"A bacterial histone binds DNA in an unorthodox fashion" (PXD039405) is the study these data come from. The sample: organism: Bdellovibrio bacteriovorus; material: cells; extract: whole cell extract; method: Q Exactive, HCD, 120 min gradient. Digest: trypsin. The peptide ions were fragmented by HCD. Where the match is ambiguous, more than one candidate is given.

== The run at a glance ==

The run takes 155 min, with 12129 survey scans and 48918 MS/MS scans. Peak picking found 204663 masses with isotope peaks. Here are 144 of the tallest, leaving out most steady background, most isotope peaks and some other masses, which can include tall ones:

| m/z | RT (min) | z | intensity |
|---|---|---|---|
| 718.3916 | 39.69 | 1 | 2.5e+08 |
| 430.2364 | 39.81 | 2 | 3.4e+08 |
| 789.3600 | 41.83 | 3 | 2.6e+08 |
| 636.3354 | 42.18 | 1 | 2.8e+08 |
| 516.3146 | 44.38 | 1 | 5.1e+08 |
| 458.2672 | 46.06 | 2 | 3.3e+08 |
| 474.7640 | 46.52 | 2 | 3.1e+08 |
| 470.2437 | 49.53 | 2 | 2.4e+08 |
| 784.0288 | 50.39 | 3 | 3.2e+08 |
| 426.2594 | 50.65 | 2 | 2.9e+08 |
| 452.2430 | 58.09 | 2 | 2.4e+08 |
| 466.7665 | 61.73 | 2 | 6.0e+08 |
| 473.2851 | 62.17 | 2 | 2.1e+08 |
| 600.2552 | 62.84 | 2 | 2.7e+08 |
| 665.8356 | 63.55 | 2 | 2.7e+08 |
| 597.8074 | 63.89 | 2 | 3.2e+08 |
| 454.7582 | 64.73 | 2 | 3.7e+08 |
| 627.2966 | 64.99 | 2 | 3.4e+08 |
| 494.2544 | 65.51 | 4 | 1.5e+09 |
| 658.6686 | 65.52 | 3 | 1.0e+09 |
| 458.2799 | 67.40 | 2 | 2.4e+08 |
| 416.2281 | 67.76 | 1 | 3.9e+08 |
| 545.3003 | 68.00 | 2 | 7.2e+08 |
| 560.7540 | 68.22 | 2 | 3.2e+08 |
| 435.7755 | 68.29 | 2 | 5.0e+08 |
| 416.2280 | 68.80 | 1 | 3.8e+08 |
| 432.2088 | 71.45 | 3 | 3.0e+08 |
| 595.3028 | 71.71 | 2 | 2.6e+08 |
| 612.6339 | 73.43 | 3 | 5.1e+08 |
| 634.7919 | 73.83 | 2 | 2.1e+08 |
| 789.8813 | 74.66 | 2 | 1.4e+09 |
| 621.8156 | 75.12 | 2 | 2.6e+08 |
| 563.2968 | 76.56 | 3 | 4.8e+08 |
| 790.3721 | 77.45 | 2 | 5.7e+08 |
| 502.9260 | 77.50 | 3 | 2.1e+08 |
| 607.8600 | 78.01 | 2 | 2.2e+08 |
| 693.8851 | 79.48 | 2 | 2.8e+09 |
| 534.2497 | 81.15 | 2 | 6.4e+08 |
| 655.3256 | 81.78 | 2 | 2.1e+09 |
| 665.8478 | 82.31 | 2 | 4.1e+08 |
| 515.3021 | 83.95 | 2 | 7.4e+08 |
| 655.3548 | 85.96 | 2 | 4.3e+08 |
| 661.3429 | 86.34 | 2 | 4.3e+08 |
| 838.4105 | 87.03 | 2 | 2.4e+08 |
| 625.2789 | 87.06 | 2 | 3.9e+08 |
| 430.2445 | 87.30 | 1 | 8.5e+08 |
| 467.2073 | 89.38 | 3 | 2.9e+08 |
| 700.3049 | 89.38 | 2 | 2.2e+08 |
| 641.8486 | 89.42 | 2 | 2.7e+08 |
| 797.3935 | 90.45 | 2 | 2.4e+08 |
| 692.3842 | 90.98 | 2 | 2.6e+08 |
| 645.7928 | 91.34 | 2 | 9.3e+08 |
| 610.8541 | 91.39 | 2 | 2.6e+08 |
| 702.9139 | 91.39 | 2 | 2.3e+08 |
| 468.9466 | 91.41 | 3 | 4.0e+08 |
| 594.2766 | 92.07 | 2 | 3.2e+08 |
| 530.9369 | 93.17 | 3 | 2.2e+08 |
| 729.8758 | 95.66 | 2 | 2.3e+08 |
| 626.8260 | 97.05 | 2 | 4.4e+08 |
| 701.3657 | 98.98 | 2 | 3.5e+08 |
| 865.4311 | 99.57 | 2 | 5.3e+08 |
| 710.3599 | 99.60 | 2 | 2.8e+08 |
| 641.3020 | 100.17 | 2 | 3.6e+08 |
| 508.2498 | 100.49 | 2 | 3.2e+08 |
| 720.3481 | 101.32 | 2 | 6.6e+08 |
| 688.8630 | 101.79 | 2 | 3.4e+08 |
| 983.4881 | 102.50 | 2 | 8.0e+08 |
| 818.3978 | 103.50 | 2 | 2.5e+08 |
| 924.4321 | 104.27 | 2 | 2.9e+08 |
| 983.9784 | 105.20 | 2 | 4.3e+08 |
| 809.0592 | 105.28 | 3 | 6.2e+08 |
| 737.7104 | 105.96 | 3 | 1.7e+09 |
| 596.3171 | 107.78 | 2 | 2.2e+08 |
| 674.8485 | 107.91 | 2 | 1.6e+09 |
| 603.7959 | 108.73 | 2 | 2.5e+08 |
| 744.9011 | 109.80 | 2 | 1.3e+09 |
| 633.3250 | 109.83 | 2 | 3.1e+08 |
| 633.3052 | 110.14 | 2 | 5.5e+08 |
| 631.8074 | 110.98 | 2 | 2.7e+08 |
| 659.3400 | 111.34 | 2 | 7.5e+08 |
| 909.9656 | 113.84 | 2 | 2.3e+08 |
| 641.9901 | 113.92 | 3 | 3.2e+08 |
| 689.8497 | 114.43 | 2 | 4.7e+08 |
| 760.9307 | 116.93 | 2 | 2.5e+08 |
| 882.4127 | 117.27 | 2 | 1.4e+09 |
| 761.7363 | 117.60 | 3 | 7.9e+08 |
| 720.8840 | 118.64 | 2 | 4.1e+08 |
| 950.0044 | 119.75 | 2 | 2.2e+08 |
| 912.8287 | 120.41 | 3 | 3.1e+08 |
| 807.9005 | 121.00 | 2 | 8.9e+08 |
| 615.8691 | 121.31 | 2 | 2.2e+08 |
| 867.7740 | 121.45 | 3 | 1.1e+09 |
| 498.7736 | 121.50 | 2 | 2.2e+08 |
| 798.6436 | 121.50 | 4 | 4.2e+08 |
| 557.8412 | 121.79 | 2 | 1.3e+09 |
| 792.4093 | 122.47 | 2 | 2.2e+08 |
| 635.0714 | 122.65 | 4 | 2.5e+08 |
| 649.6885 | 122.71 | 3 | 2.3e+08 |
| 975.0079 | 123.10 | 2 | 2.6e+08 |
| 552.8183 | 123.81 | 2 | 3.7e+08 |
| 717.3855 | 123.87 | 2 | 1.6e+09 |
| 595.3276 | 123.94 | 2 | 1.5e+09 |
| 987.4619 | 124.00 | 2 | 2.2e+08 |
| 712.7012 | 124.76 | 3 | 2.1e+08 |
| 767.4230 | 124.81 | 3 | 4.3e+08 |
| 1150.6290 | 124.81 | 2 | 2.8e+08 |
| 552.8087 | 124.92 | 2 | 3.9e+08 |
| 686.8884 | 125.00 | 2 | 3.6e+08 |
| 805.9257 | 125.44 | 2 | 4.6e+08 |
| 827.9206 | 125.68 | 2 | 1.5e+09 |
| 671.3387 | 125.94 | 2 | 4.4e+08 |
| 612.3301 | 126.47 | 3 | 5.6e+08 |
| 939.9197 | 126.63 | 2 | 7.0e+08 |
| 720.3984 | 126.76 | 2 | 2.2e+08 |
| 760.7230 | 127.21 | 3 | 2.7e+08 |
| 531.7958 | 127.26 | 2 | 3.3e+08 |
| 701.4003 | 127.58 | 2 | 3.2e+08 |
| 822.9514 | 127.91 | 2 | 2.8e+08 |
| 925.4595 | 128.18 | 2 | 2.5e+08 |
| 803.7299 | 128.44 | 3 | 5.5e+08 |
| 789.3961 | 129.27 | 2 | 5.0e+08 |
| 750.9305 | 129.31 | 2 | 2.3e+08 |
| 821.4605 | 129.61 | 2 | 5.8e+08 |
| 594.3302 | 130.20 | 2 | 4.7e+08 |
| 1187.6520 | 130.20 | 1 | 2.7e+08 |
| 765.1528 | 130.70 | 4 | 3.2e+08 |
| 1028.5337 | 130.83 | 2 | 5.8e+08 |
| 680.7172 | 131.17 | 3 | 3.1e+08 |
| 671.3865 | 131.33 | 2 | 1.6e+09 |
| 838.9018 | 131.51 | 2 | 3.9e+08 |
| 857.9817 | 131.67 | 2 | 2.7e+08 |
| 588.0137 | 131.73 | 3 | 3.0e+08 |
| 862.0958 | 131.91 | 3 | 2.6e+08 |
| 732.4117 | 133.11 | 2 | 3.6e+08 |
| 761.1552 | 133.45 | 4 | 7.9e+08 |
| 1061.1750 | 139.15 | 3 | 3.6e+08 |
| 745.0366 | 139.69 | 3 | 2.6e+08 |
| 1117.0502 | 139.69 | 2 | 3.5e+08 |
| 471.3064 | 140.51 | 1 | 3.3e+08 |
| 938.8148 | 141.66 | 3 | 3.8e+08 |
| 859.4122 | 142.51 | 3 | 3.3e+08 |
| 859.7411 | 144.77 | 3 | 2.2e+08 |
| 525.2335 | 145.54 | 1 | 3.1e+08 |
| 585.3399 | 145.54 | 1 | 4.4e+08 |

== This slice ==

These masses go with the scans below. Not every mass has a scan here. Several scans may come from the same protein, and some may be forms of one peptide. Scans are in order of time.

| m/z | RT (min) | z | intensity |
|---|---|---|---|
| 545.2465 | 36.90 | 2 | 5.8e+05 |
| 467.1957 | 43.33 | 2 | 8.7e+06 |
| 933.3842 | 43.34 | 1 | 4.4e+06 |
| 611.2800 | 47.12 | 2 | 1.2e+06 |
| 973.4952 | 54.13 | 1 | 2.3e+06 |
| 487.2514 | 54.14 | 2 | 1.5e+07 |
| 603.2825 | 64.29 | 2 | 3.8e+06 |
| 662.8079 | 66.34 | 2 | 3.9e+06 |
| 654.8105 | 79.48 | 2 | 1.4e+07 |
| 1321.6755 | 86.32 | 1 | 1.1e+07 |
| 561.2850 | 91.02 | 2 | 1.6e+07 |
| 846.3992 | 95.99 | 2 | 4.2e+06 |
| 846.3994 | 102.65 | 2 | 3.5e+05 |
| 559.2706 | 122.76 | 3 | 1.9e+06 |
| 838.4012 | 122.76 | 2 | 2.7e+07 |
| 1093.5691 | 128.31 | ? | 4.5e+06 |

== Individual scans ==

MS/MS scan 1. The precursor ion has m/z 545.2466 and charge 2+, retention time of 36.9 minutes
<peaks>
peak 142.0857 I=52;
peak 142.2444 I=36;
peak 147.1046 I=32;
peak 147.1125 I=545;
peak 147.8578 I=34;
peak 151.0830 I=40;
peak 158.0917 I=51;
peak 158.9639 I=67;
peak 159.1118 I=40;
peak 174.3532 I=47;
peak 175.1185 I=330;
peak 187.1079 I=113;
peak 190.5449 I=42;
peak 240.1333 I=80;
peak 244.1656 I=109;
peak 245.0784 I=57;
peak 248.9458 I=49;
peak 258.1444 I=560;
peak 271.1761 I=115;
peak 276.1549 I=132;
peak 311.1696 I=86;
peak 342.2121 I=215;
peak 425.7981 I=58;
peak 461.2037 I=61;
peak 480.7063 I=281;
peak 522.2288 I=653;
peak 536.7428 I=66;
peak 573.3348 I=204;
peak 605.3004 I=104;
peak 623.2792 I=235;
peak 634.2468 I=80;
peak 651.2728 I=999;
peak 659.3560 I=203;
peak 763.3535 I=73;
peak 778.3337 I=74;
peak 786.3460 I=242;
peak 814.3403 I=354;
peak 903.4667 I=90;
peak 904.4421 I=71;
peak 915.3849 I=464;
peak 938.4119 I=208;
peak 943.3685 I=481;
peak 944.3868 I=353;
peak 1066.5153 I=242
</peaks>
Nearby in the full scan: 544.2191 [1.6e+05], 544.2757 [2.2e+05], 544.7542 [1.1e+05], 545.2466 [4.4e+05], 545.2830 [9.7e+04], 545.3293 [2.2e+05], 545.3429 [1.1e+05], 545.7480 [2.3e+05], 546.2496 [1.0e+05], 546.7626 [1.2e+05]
Suggested sequence: RSYDEYEK
Confidence in the match: probable, 95%
Protein: Putative lipoprotein (Bd0275, Q6MR26)
Matched peaks:
| m/z | ion |
|---|---|
| 147.1125 | y1 |
| 276.1549 | y2 |
| 522.2288 | b4 |
| 651.2728 | b5 |
| 814.3403 | b6 |
| 943.3685 | b7 |
| 258.1444 | y2-18 |
| 634.2468 | b5-17 |
| 623.2792 | a5 |
| 786.3460 | a6 |
| 915.3849 | a7 |
| 245.0784 | DE internal |

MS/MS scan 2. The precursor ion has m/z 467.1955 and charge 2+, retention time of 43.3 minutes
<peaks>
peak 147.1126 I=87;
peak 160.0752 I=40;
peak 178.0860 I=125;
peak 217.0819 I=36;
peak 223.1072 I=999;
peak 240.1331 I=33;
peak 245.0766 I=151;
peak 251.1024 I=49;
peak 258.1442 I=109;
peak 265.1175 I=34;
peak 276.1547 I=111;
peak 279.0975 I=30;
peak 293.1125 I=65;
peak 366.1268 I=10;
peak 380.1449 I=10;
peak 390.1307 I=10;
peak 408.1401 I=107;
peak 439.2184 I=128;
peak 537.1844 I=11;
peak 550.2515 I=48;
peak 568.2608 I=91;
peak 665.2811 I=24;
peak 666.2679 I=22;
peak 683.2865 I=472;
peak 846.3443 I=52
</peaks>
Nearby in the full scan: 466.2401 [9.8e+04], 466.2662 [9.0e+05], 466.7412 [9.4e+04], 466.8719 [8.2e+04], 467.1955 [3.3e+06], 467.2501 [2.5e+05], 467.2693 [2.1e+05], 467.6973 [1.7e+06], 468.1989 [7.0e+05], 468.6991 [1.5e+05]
Relative to scan 1, the neutral mass is about 156.10 Da lighter. Shared peaks include scan 1's y1 and y2. Moved by the same mass: scan 1's b4 to 366.1268 (b3 here).
Suggested sequence: SYDEYEK
Confidence in the match: confident, 99%
Protein: Putative lipoprotein (Bd0275, Q6MR26)
Matched peaks:
| m/z | ion |
|---|---|
| 147.1126 | y1 |
| 276.1547 | y2 |
| 439.2184 | y3 |
| 568.2608 | y4 |
| 683.2865 | y5 |
| 846.3443 | y6 |
| 251.1024 | b2 |
| 366.1268 | b3 |
| 258.1442 | y2-18 |
| 550.2515 | y4-18 |
| 665.2811 | y5-18 |
| 223.1072 | a2 |
| 217.0819 | DE-28 internal |
| 245.0766 | DE internal |
| 265.1175 | EY-28 internal |
| 279.0975 | YD internal |
| 293.1125 | EY internal |
| 390.1307 | YDE-18 internal |
| 408.1401 | YDE internal |
| 537.1844 | DEYE internal |

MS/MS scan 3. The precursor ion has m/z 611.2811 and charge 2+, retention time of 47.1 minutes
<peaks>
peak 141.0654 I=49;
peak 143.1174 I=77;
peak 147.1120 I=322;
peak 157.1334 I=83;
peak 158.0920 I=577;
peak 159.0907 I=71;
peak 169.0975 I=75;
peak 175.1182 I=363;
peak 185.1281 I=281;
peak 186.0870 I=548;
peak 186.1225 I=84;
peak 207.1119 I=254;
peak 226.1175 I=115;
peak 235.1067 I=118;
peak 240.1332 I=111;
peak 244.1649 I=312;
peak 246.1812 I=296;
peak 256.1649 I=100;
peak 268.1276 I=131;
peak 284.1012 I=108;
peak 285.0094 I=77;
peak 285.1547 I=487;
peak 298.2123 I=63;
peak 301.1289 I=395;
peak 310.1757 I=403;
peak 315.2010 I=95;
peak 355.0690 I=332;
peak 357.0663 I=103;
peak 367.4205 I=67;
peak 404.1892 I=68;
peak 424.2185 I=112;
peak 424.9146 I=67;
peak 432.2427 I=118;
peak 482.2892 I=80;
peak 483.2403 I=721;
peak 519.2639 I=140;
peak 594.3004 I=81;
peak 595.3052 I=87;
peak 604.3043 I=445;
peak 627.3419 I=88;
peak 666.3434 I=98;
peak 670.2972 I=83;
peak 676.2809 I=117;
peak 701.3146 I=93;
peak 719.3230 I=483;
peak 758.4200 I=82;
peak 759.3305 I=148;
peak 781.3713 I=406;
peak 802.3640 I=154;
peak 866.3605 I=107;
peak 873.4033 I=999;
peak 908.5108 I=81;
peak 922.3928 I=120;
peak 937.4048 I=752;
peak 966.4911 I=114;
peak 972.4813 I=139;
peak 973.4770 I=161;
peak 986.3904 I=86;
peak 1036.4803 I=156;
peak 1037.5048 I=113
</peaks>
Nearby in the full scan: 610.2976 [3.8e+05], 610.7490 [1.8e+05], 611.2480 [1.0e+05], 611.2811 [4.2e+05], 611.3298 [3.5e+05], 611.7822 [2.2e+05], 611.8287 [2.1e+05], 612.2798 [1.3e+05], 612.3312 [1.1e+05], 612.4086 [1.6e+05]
Suggested sequence: NAVAM(ox)DSLNDR
Confidence in the match: confident, 99%
Protein: Putative lipoprotein (Bd0275, Q6MR26)
Matched peaks:
| m/z | ion |
|---|---|
| 175.1182 | y1 |
| 404.1892 | y3 |
| 604.3043 | y5 |
| 719.3230 | y6 |
| 866.3605 | y7 |
| 937.4048 | y8 |
| 1036.4803 | y9 |
| 186.0870 | b2 |
| 285.1547 | b3 |
| 701.3146 | y6-18 |
| 802.3640 | y7-64 |
| 873.4033 | y8-64 |
| 268.1276 | b3-17 |
| 158.0920 | a2 |

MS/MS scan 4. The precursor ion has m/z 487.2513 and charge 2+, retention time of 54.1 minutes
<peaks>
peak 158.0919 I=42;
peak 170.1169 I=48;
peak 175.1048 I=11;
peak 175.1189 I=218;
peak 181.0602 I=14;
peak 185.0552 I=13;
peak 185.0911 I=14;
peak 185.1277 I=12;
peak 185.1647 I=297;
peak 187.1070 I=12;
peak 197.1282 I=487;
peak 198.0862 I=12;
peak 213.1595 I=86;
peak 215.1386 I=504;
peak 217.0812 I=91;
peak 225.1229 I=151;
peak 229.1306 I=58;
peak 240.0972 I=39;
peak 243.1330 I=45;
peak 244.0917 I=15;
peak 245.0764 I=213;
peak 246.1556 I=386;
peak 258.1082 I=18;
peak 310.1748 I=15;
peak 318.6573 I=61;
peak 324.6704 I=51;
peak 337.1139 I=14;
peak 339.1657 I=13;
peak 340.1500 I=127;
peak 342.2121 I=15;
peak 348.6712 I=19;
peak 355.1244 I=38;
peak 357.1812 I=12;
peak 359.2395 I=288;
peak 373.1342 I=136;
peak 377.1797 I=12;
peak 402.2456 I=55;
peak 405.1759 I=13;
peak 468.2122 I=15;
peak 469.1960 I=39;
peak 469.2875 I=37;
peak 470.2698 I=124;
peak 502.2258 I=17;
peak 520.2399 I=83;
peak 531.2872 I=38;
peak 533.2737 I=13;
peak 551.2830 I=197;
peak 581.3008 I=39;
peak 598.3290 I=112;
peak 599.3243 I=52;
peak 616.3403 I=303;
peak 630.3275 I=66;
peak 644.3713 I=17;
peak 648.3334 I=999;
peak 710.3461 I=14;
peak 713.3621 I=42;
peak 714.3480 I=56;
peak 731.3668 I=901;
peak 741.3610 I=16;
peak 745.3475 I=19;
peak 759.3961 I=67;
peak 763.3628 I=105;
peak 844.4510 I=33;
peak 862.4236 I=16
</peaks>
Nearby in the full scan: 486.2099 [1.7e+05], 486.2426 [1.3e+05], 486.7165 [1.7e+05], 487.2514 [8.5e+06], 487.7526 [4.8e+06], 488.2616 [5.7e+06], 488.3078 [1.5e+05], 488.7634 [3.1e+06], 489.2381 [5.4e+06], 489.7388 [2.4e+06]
Suggested sequence: EIDEQIAR
Confidence in the match: confident, 99%
Protein: Putative lipoprotein (Bd0275, Q6MR26)
Matched peaks:
| m/z | ion |
|---|---|
| 175.1189 | y1 |
| 246.1556 | y2 |
| 359.2395 | y3 |
| 616.3403 | y5 |
| 731.3668 | y6 |
| 844.4510 | y7 |
| 243.1330 | b2 |
| 158.0919 | y1-17 |
| 229.1306 | y2-17 |
| 342.2121 | y3-17 |
| 469.2875 | y4-18 |
| 470.2698 | y4-17 |
| 598.3290 | y5-18 |
| 713.3621 | y6-18 |
| 357.1812 | y6-18^2+ |
| 225.1229 | b2-18 |
| 340.1500 | b3-18 |
| 469.1960 | b4-18 |
| 215.1386 | a2 |
| 185.1277 | IA internal |
| 217.0812 | DE-28 internal |
| 240.0972 | EQ-18 internal |
| 245.0764 | DE internal |
| 258.1082 | EQ internal |
| 355.1244 | DEQ-18 internal |
| 373.1342 | DEQ internal |

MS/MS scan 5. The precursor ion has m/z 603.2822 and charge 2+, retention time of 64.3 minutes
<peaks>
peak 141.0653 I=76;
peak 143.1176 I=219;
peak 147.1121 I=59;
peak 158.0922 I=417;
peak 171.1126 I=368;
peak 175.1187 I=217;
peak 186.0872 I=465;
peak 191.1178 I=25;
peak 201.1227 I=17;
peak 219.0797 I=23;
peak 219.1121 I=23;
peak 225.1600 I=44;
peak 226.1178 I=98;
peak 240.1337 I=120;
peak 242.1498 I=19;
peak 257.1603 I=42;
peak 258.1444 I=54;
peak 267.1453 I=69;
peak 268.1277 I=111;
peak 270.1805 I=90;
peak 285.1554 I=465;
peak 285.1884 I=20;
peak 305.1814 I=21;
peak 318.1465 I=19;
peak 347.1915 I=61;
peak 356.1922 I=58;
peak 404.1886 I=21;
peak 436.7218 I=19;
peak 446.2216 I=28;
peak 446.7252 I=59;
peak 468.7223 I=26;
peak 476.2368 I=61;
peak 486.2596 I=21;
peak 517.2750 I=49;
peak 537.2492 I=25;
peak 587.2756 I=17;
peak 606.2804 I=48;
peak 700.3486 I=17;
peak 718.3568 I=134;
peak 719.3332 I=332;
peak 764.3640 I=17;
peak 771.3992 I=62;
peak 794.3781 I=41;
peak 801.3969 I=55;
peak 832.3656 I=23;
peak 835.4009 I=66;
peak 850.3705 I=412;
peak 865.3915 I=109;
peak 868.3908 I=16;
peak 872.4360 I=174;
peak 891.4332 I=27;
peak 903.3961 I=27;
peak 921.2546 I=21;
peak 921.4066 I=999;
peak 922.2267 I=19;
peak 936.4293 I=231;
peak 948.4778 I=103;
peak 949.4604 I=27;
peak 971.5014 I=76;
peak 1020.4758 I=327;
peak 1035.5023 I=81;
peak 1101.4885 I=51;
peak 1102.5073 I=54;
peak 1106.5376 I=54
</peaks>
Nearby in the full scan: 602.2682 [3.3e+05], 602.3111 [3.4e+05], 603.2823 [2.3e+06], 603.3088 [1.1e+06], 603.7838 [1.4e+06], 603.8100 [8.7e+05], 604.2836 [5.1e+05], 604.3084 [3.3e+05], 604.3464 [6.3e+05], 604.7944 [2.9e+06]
Relative to scan 3, the neutral mass is about 16.00 Da lighter. Recurring here: scan 3's b2, b3, y1, y3 and y6. Moved by the same mass: scan 3's y7 to 850.3705, y8 to 921.4066, y9 to 1020.4758.
Suggested sequence: NAVAMDSLNDR
Confidence in the match: confident, 99%
Protein: Putative lipoprotein (Bd0275, Q6MR26)
Matched peaks:
| m/z | ion |
|---|---|
| 175.1187 | y1 |
| 404.1886 | y3 |
| 517.2750 | y4 |
| 719.3332 | y6 |
| 850.3705 | y7 |
| 921.4066 | y8 |
| 1020.4758 | y9 |
| 186.0872 | b2 |
| 285.1554 | b3 |
| 356.1922 | b4 |
| 587.2756 | y5-17 |
| 832.3656 | y7-18 |
| 903.3961 | y8-18 |
| 267.1453 | b3-18 |
| 268.1277 | b3-17 |
| 158.0922 | a2 |
| 257.1603 | a3 |
| 143.1176 | AV-28 internal |
| 171.1126 | AV internal |
| 201.1227 | SL internal |
| 242.1498 | AVA internal |
Probably mixed in: GTVIAVDANAM(ox)K (2+, m/z 603.31): y1 147.1121, b3 258.1444, y7 764.3640, y8 835.4009, y9 948.4778

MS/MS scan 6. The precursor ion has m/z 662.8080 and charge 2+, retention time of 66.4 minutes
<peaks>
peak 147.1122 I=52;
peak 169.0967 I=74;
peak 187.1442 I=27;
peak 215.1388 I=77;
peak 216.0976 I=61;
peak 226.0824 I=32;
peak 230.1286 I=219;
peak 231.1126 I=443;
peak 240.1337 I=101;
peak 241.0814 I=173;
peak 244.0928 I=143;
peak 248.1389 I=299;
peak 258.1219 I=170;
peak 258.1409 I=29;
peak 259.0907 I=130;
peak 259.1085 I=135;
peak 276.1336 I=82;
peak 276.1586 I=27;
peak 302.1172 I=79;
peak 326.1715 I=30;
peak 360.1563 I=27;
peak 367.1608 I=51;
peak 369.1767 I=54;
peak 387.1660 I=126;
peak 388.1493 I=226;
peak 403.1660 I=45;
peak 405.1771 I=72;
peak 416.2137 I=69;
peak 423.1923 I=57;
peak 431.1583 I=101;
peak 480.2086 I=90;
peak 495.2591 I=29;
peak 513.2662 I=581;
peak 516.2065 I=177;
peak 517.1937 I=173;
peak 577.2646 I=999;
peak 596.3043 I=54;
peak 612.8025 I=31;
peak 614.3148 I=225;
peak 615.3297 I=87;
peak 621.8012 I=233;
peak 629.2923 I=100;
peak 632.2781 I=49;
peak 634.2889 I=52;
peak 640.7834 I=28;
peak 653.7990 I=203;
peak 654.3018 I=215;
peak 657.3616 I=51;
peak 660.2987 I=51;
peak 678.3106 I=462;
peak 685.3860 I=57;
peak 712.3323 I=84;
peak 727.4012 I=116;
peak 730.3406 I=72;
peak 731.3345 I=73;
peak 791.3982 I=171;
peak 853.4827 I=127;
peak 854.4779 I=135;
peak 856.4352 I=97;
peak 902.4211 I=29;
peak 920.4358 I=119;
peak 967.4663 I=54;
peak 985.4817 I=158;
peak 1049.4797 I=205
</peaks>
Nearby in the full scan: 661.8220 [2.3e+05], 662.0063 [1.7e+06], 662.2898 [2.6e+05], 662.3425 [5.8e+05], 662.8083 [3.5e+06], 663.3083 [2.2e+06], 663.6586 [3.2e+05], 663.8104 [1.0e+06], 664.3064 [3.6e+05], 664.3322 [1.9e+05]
Suggested sequence: QFEEITPGM(ox)EK
Confidence in the match: confident, 99%
Protein: Putative lipoprotein (Bd0275, Q6MR26)
Matched peaks:
| m/z | ion |
|---|---|
| 147.1122 | y1 |
| 276.1586 | y2 |
| 423.1923 | y3 |
| 480.2086 | y4 |
| 577.2646 | y5 |
| 678.3106 | y6 |
| 791.3982 | y7 |
| 920.4358 | y8 |
| 276.1336 | b2 |
| 405.1771 | b3 |
| 902.4211 | b8 |
| 258.1409 | y2-18 |
| 416.2137 | y4-64 |
| 513.2662 | y5-64 |
| 614.3148 | y6-64 |
| 660.2987 | y6-18 |
| 727.4012 | y7-64 |
| 856.4352 | y8-64 |
| 985.4817 | y9-64 |
| 258.1219 | b2-18 |
| 259.1085 | b2-17 |
| 387.1660 | b3-18 |
| 388.1493 | b3-17 |
| 516.2065 | b4-18 |
| 517.1937 | b4-17 |
| 629.2923 | b5-18 |
| 730.3406 | b6-18 |
| 731.3345 | b6-17 |
| 248.1389 | a2 |
| 653.7990 | precursor-18^2+ |
| 654.3018 | precursor-17^2+ |
| 187.1442 | IT-28 internal |
| 215.1388 | IT internal |
| 241.0814 | EE-18 internal |
| 259.0907 | EE internal |
| 302.1172 | PGM(ox) internal |
| 403.1660 | TPGM(ox) internal |
| 431.1583 | PGM(ox)E internal |

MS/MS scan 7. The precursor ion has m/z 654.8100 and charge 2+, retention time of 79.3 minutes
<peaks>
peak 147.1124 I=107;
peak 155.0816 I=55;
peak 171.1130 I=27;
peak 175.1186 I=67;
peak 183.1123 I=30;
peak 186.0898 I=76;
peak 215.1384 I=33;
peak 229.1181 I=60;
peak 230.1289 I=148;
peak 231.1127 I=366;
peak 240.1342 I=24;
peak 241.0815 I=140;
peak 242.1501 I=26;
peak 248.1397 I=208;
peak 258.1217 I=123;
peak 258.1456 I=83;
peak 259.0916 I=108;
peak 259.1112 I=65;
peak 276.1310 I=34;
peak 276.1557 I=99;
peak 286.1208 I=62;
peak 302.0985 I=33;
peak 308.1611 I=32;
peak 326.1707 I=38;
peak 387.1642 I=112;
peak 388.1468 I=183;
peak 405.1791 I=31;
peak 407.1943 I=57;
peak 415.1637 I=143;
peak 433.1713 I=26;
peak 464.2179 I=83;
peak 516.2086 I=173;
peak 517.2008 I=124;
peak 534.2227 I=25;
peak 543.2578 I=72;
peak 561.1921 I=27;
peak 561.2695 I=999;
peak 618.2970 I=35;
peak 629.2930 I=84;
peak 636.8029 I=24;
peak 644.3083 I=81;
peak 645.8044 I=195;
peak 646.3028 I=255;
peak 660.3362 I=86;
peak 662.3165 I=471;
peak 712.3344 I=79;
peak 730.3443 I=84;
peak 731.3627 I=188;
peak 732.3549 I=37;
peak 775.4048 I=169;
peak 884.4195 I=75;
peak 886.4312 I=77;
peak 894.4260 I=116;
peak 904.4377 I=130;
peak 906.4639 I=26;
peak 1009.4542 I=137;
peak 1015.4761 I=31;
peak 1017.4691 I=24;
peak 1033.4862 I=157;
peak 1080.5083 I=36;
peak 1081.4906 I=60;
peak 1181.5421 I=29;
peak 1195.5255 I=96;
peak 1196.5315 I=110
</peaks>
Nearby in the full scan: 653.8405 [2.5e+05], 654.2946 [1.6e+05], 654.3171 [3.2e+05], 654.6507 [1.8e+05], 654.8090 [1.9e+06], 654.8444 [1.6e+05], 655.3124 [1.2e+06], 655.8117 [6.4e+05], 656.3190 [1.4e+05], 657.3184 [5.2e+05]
Against scan 6, the neutral mass is about 16.00 Da lighter. Shared peaks include that scan's b2, b3, y1 and y2. Shifted by that mass: scan 6's y3 to 407.1943, y4 to 464.2179, y5 to 561.2695, y6 to 662.3165, y7 to 775.4048.
Suggested sequence: QFEEITPGMEK
Confidence in the match: confident, 99%
Protein: Putative lipoprotein (Bd0275, Q6MR26)
Matched peaks:
| m/z | ion |
|---|---|
| 147.1124 | y1 |
| 276.1557 | y2 |
| 407.1943 | y3 |
| 464.2179 | y4 |
| 561.2695 | y5 |
| 662.3165 | y6 |
| 775.4048 | y7 |
| 904.4377 | y8 |
| 276.1310 | b2 |
| 405.1791 | b3 |
| 534.2227 | b4 |
| 1033.4862 | b9 |
| 258.1456 | y2-18 |
| 543.2578 | y5-18 |
| 644.3083 | y6-18 |
| 886.4312 | y8-18 |
| 1015.4761 | y9-18 |
| 258.1217 | b2-18 |
| 259.1112 | b2-17 |
| 387.1642 | b3-18 |
| 388.1468 | b3-17 |
| 516.2086 | b4-18 |
| 517.2008 | b4-17 |
| 629.2930 | b5-18 |
| 730.3443 | b6-18 |
| 884.4195 | b8-18 |
| 248.1397 | a2 |
| 645.8044 | precursor-18^2+ |
| 646.3028 | precursor-17^2+ |
| 155.0816 | PG internal |
| 215.1384 | IT internal |
| 241.0815 | EE-18 internal |
| 259.0916 | EE internal |
| 286.1208 | PGM internal |
| 415.1637 | PGME internal |

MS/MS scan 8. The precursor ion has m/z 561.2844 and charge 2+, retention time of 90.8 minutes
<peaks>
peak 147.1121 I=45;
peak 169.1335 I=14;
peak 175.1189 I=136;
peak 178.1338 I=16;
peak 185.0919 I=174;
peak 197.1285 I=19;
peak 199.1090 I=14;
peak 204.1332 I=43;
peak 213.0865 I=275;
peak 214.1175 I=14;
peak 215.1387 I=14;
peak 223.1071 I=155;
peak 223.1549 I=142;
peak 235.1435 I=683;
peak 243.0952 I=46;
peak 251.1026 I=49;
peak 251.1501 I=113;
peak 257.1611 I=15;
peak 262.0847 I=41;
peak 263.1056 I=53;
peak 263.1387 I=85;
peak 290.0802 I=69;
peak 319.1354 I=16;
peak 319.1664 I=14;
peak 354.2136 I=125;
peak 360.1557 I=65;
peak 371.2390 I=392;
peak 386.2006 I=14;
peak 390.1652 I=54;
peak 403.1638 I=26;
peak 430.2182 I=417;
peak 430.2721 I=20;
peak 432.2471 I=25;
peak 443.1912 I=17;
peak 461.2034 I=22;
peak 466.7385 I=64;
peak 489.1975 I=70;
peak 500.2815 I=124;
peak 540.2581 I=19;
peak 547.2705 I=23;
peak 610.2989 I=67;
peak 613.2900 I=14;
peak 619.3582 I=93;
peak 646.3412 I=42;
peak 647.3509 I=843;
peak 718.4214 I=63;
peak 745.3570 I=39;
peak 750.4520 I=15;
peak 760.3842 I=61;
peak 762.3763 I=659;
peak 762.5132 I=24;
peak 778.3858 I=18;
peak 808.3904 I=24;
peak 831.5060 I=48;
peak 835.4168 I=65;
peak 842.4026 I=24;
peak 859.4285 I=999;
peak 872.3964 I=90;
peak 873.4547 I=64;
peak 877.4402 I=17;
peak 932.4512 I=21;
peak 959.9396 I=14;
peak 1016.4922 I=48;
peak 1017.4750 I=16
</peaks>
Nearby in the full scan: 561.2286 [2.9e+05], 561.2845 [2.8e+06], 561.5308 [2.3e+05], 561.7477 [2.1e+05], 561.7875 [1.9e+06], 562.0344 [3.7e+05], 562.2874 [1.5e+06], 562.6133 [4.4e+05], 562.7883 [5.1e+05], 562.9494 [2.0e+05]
Suggested sequence: YVPDFEPVR
Confidence in the match: confident, 99%
Protein: Putative lipoprotein (Bd0275, Q6MR26)
Matched peaks:
| m/z | ion |
|---|---|
| 175.1189 | y1 |
| 371.2390 | y3 |
| 500.2815 | y4 |
| 647.3509 | y5 |
| 762.3763 | y6 |
| 859.4285 | y7 |
| 430.2182 | y7^2+ |
| 263.1387 | b2 |
| 257.1611 | y2-17 |
| 354.2136 | y3-17 |
| 745.3570 | y6-17 |
| 842.4026 | y7-17 |
| 235.1435 | a2 |
| 169.1335 | VP-28 internal |
| 185.0919 | PD-28 internal |
| 197.1285 | VP internal |
| 213.0865 | PD internal |
| 360.1557 | PDF internal |
| 489.1975 | PDFE internal |

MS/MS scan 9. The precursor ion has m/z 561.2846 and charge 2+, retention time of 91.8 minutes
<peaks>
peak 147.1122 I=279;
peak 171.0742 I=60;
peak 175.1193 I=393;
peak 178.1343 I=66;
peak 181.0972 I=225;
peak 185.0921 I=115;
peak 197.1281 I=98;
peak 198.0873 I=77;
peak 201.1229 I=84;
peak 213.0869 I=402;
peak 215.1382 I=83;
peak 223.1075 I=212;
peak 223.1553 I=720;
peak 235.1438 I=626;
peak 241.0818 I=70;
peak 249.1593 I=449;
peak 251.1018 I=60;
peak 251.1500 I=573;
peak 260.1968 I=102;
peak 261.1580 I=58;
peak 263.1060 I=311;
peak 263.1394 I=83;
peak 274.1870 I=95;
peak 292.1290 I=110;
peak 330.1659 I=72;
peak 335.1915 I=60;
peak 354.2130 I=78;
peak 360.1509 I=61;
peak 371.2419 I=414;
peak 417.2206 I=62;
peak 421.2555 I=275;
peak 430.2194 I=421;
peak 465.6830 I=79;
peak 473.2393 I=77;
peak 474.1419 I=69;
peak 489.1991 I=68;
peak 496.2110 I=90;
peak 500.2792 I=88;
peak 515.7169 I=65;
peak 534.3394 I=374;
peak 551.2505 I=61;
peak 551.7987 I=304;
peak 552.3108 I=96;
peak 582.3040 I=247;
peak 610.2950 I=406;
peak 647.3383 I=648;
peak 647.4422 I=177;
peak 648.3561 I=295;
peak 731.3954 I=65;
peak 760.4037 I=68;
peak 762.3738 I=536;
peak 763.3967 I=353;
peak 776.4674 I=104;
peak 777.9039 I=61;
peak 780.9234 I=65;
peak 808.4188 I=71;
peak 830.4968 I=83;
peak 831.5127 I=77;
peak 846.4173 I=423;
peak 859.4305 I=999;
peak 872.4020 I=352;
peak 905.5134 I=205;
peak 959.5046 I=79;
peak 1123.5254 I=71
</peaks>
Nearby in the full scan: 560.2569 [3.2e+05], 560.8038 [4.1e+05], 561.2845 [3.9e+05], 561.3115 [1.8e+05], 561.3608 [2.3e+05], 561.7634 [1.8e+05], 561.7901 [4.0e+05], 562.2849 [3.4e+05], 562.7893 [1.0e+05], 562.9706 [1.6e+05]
The same precursor as scan 8. Recurring here: scan 8's b2, y1, y3, y4, y6, y7 and y7^2+.
Suggested sequence: YVPDFEPVR
Confidence in the match: confident, 99%
Protein: Putative lipoprotein (Bd0275, Q6MR26)
Matched peaks:
| m/z | ion |
|---|---|
| 175.1193 | y1 |
| 274.1870 | y2 |
| 371.2419 | y3 |
| 500.2792 | y4 |
| 762.3738 | y6 |
| 859.4305 | y7 |
| 430.2194 | y7^2+ |
| 263.1394 | b2 |
| 354.2130 | y3-17 |
| 235.1438 | a2 |
| 473.2393 | FEPV internal |
| 489.1991 | PDFE internal |
Probably mixed in: QSEEIIFVR (2+, m/z 560.80): y3 421.2555, y4 534.3394, y6 776.4674, y7 905.5134

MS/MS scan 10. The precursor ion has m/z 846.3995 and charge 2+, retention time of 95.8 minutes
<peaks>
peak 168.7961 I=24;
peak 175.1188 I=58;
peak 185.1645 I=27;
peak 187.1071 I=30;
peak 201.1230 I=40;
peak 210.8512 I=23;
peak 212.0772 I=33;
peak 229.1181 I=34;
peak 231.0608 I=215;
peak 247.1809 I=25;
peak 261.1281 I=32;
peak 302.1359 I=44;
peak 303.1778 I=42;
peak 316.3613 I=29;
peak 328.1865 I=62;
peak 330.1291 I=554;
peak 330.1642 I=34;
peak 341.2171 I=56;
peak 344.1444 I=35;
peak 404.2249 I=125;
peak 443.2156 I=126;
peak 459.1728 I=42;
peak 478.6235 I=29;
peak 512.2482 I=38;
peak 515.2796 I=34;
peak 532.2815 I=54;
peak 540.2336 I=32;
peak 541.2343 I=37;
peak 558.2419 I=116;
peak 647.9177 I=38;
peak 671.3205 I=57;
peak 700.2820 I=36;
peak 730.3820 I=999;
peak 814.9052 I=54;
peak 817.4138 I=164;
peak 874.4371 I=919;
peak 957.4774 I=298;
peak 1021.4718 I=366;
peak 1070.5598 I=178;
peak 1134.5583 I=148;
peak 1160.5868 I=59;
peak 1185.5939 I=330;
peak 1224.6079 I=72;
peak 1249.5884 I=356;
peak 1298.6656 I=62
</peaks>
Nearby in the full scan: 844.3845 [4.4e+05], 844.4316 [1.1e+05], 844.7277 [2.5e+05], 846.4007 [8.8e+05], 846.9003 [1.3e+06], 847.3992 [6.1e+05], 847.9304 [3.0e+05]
Suggested sequence: DDVLDLM(ox)GSPTQTQR
Confidence in the match: confident, 99%
Protein: Putative lipoprotein (Bd0275, Q6MR26)
Matched peaks:
| m/z | ion |
|---|---|
| 175.1188 | y1 |
| 303.1778 | y2 |
| 404.2249 | y3 |
| 532.2815 | y4 |
| 730.3820 | y6 |
| 817.4138 | y7 |
| 874.4371 | y8 |
| 1021.4718 | y9 |
| 1134.5583 | y10 |
| 1249.5884 | y11 |
| 231.0608 | b2 |
| 330.1291 | b3 |
| 443.2156 | b4 |
| 558.2419 | b5 |
| 671.3205 | b6 |
| 957.4774 | y9-64 |
| 1070.5598 | y10-64 |
| 1298.6656 | y12-64 |
| 540.2336 | b5-18 |
| 302.1359 | a3 |
| 201.1230 | LD-28 internal |
| 229.1181 | LD internal |
| 261.1281 | LM(ox) internal |
| 328.1865 | DVL internal |

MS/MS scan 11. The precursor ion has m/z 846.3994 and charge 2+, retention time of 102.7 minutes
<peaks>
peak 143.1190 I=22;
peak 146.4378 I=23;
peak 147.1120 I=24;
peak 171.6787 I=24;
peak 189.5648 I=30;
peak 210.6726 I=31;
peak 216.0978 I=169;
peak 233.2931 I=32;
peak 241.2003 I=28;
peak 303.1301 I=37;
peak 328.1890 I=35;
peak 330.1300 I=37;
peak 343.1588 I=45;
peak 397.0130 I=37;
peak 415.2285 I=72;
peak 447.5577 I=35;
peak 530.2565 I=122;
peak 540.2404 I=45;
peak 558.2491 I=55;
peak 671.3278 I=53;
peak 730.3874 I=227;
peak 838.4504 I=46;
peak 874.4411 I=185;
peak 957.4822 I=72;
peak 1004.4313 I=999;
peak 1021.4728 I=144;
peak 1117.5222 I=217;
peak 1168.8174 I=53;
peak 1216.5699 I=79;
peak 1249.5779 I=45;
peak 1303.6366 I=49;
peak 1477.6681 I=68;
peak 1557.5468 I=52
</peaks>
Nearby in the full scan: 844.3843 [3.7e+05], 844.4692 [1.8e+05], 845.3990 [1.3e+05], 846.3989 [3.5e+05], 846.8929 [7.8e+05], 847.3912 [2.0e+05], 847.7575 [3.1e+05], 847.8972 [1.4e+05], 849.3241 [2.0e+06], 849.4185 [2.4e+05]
Same precursor as scan 10, but 7 min later. The peaks in common include that scan's b3, b5, b6, y6, y8, y9 and y11.
Suggested sequence: DDVLDLM(ox)GSPTQTQR
Confidence in the match: probable, 90%
Protein: Putative lipoprotein (Bd0275, Q6MR26)
Matched peaks:
| m/z | ion |
|---|---|
| 730.3874 | y6 |
| 874.4411 | y8 |
| 1021.4728 | y9 |
| 1249.5779 | y11 |
| 330.1300 | b3 |
| 558.2491 | b5 |
| 671.3278 | b6 |
| 957.4822 | y9-64 |
| 1117.5222 | y10-17 |
| 540.2404 | b5-18 |
| 328.1890 | DVL internal |

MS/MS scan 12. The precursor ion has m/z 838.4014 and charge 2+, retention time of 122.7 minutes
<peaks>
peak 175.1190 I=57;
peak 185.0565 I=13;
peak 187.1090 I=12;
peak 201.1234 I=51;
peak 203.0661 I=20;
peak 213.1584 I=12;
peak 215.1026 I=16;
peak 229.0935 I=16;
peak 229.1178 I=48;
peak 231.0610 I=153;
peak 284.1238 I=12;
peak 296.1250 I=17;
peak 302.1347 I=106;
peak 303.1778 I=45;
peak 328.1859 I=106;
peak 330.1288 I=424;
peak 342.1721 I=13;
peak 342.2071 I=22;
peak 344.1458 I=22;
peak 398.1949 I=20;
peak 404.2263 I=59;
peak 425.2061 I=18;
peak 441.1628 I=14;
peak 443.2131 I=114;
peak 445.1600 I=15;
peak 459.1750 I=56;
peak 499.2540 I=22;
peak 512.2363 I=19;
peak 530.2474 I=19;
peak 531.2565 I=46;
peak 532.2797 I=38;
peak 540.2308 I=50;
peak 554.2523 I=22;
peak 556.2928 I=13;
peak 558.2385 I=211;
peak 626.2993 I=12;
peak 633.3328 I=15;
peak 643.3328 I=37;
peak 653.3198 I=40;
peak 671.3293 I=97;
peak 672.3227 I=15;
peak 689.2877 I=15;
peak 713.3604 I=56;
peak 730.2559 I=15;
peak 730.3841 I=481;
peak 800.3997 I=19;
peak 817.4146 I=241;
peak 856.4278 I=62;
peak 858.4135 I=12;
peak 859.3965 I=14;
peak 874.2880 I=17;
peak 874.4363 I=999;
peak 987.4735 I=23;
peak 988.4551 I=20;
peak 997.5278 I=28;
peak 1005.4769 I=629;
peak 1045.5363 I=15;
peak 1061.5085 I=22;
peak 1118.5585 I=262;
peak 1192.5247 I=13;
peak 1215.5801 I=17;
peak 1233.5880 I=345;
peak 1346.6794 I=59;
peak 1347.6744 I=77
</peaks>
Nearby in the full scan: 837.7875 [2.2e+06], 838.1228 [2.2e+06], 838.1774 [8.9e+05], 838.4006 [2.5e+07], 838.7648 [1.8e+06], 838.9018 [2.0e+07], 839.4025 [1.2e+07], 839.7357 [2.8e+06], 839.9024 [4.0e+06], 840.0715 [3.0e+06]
Compared with scan 11, the neutral mass is about 16.00 Da lighter. Recurring here: that scan's b3, b5, b6, y6 and y8. Shifted by that mass: that scan's y9 to 1005.4769, y11 to 1233.5880.
Suggested sequence: DDVLDLMGSPTQTQR
Confidence in the match: confident, 99%
Protein: Putative lipoprotein (Bd0275, Q6MR26)
Matched peaks:
| m/z | ion |
|---|---|
| 175.1190 | y1 |
| 303.1778 | y2 |
| 404.2263 | y3 |
| 532.2797 | y4 |
| 633.3328 | y5 |
| 730.3841 | y6 |
| 817.4146 | y7 |
| 874.4363 | y8 |
| 1005.4769 | y9 |
| 1118.5585 | y10 |
| 1233.5880 | y11 |
| 1346.6794 | y12 |
| 231.0610 | b2 |
| 330.1288 | b3 |
| 443.2131 | b4 |
| 558.2385 | b5 |
| 671.3293 | b6 |
| 713.3604 | y6-17 |
| 856.4278 | y8-18 |
| 987.4735 | y9-18 |
| 988.4551 | y9-17 |
| 1215.5801 | y11-18 |
| 425.2061 | b4-18 |
| 540.2308 | b5-18 |
| 653.3198 | b6-18 |
| 203.0661 | a2 |
| 302.1347 | a3 |
| 530.2474 | a5 |
| 643.3328 | a6 |
| 187.1090 | DV-28 internal |
| 201.1234 | LD-28 internal |
| 213.1584 | VL internal |
| 215.1026 | DV internal |
| 229.1178 | LD internal |
| 328.1859 | DVL internal |
| 1347.6744 | y12 M+1 |

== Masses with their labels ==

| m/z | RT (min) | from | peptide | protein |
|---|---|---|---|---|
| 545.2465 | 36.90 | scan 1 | RSYDEYEK | Putative lipoprotein (Q6MR26) |
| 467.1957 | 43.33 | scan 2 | SYDEYEK | Putative lipoprotein (Q6MR26) |
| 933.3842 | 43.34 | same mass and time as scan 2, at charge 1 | SYDEYEK | Putative lipoprotein (Q6MR26) |
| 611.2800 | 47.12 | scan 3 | NAVAM(ox)DSLNDR | Putative lipoprotein (Q6MR26) |
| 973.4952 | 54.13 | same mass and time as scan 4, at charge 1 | EIDEQIAR | Putative lipoprotein (Q6MR26) |
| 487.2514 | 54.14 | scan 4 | EIDEQIAR | Putative lipoprotein (Q6MR26) |
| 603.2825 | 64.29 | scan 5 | NAVAMDSLNDR | Putative lipoprotein (Q6MR26) |
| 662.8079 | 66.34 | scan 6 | QFEEITPGM(ox)EK | Putative lipoprotein (Q6MR26) |
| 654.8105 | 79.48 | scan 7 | QFEEITPGMEK | Putative lipoprotein (Q6MR26) |
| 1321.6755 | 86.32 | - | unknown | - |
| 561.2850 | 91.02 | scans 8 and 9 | YVPDFEPVR | Putative lipoprotein (Q6MR26) |
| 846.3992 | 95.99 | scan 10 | DDVLDLM(ox)GSPTQTQR | Putative lipoprotein (Q6MR26) |
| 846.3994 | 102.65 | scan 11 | DDVLDLM(ox)GSPTQTQR | Putative lipoprotein (Q6MR26) |
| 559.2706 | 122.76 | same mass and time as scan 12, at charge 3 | DDVLDLMGSPTQTQR | Putative lipoprotein (Q6MR26) |
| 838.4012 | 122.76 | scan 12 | DDVLDLMGSPTQTQR | Putative lipoprotein (Q6MR26) |
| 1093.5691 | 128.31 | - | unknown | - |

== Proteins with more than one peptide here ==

- Scans 1, 2, 3, 4, 5, 6, 7, 8, 9, 10, 11 and 12: 7 peptides of Putative lipoprotein (Bd0275, Q6MR26). These scans cover residues 26-51, 94-104, 108-115, 122-129 and 139-147 of its 147 residues.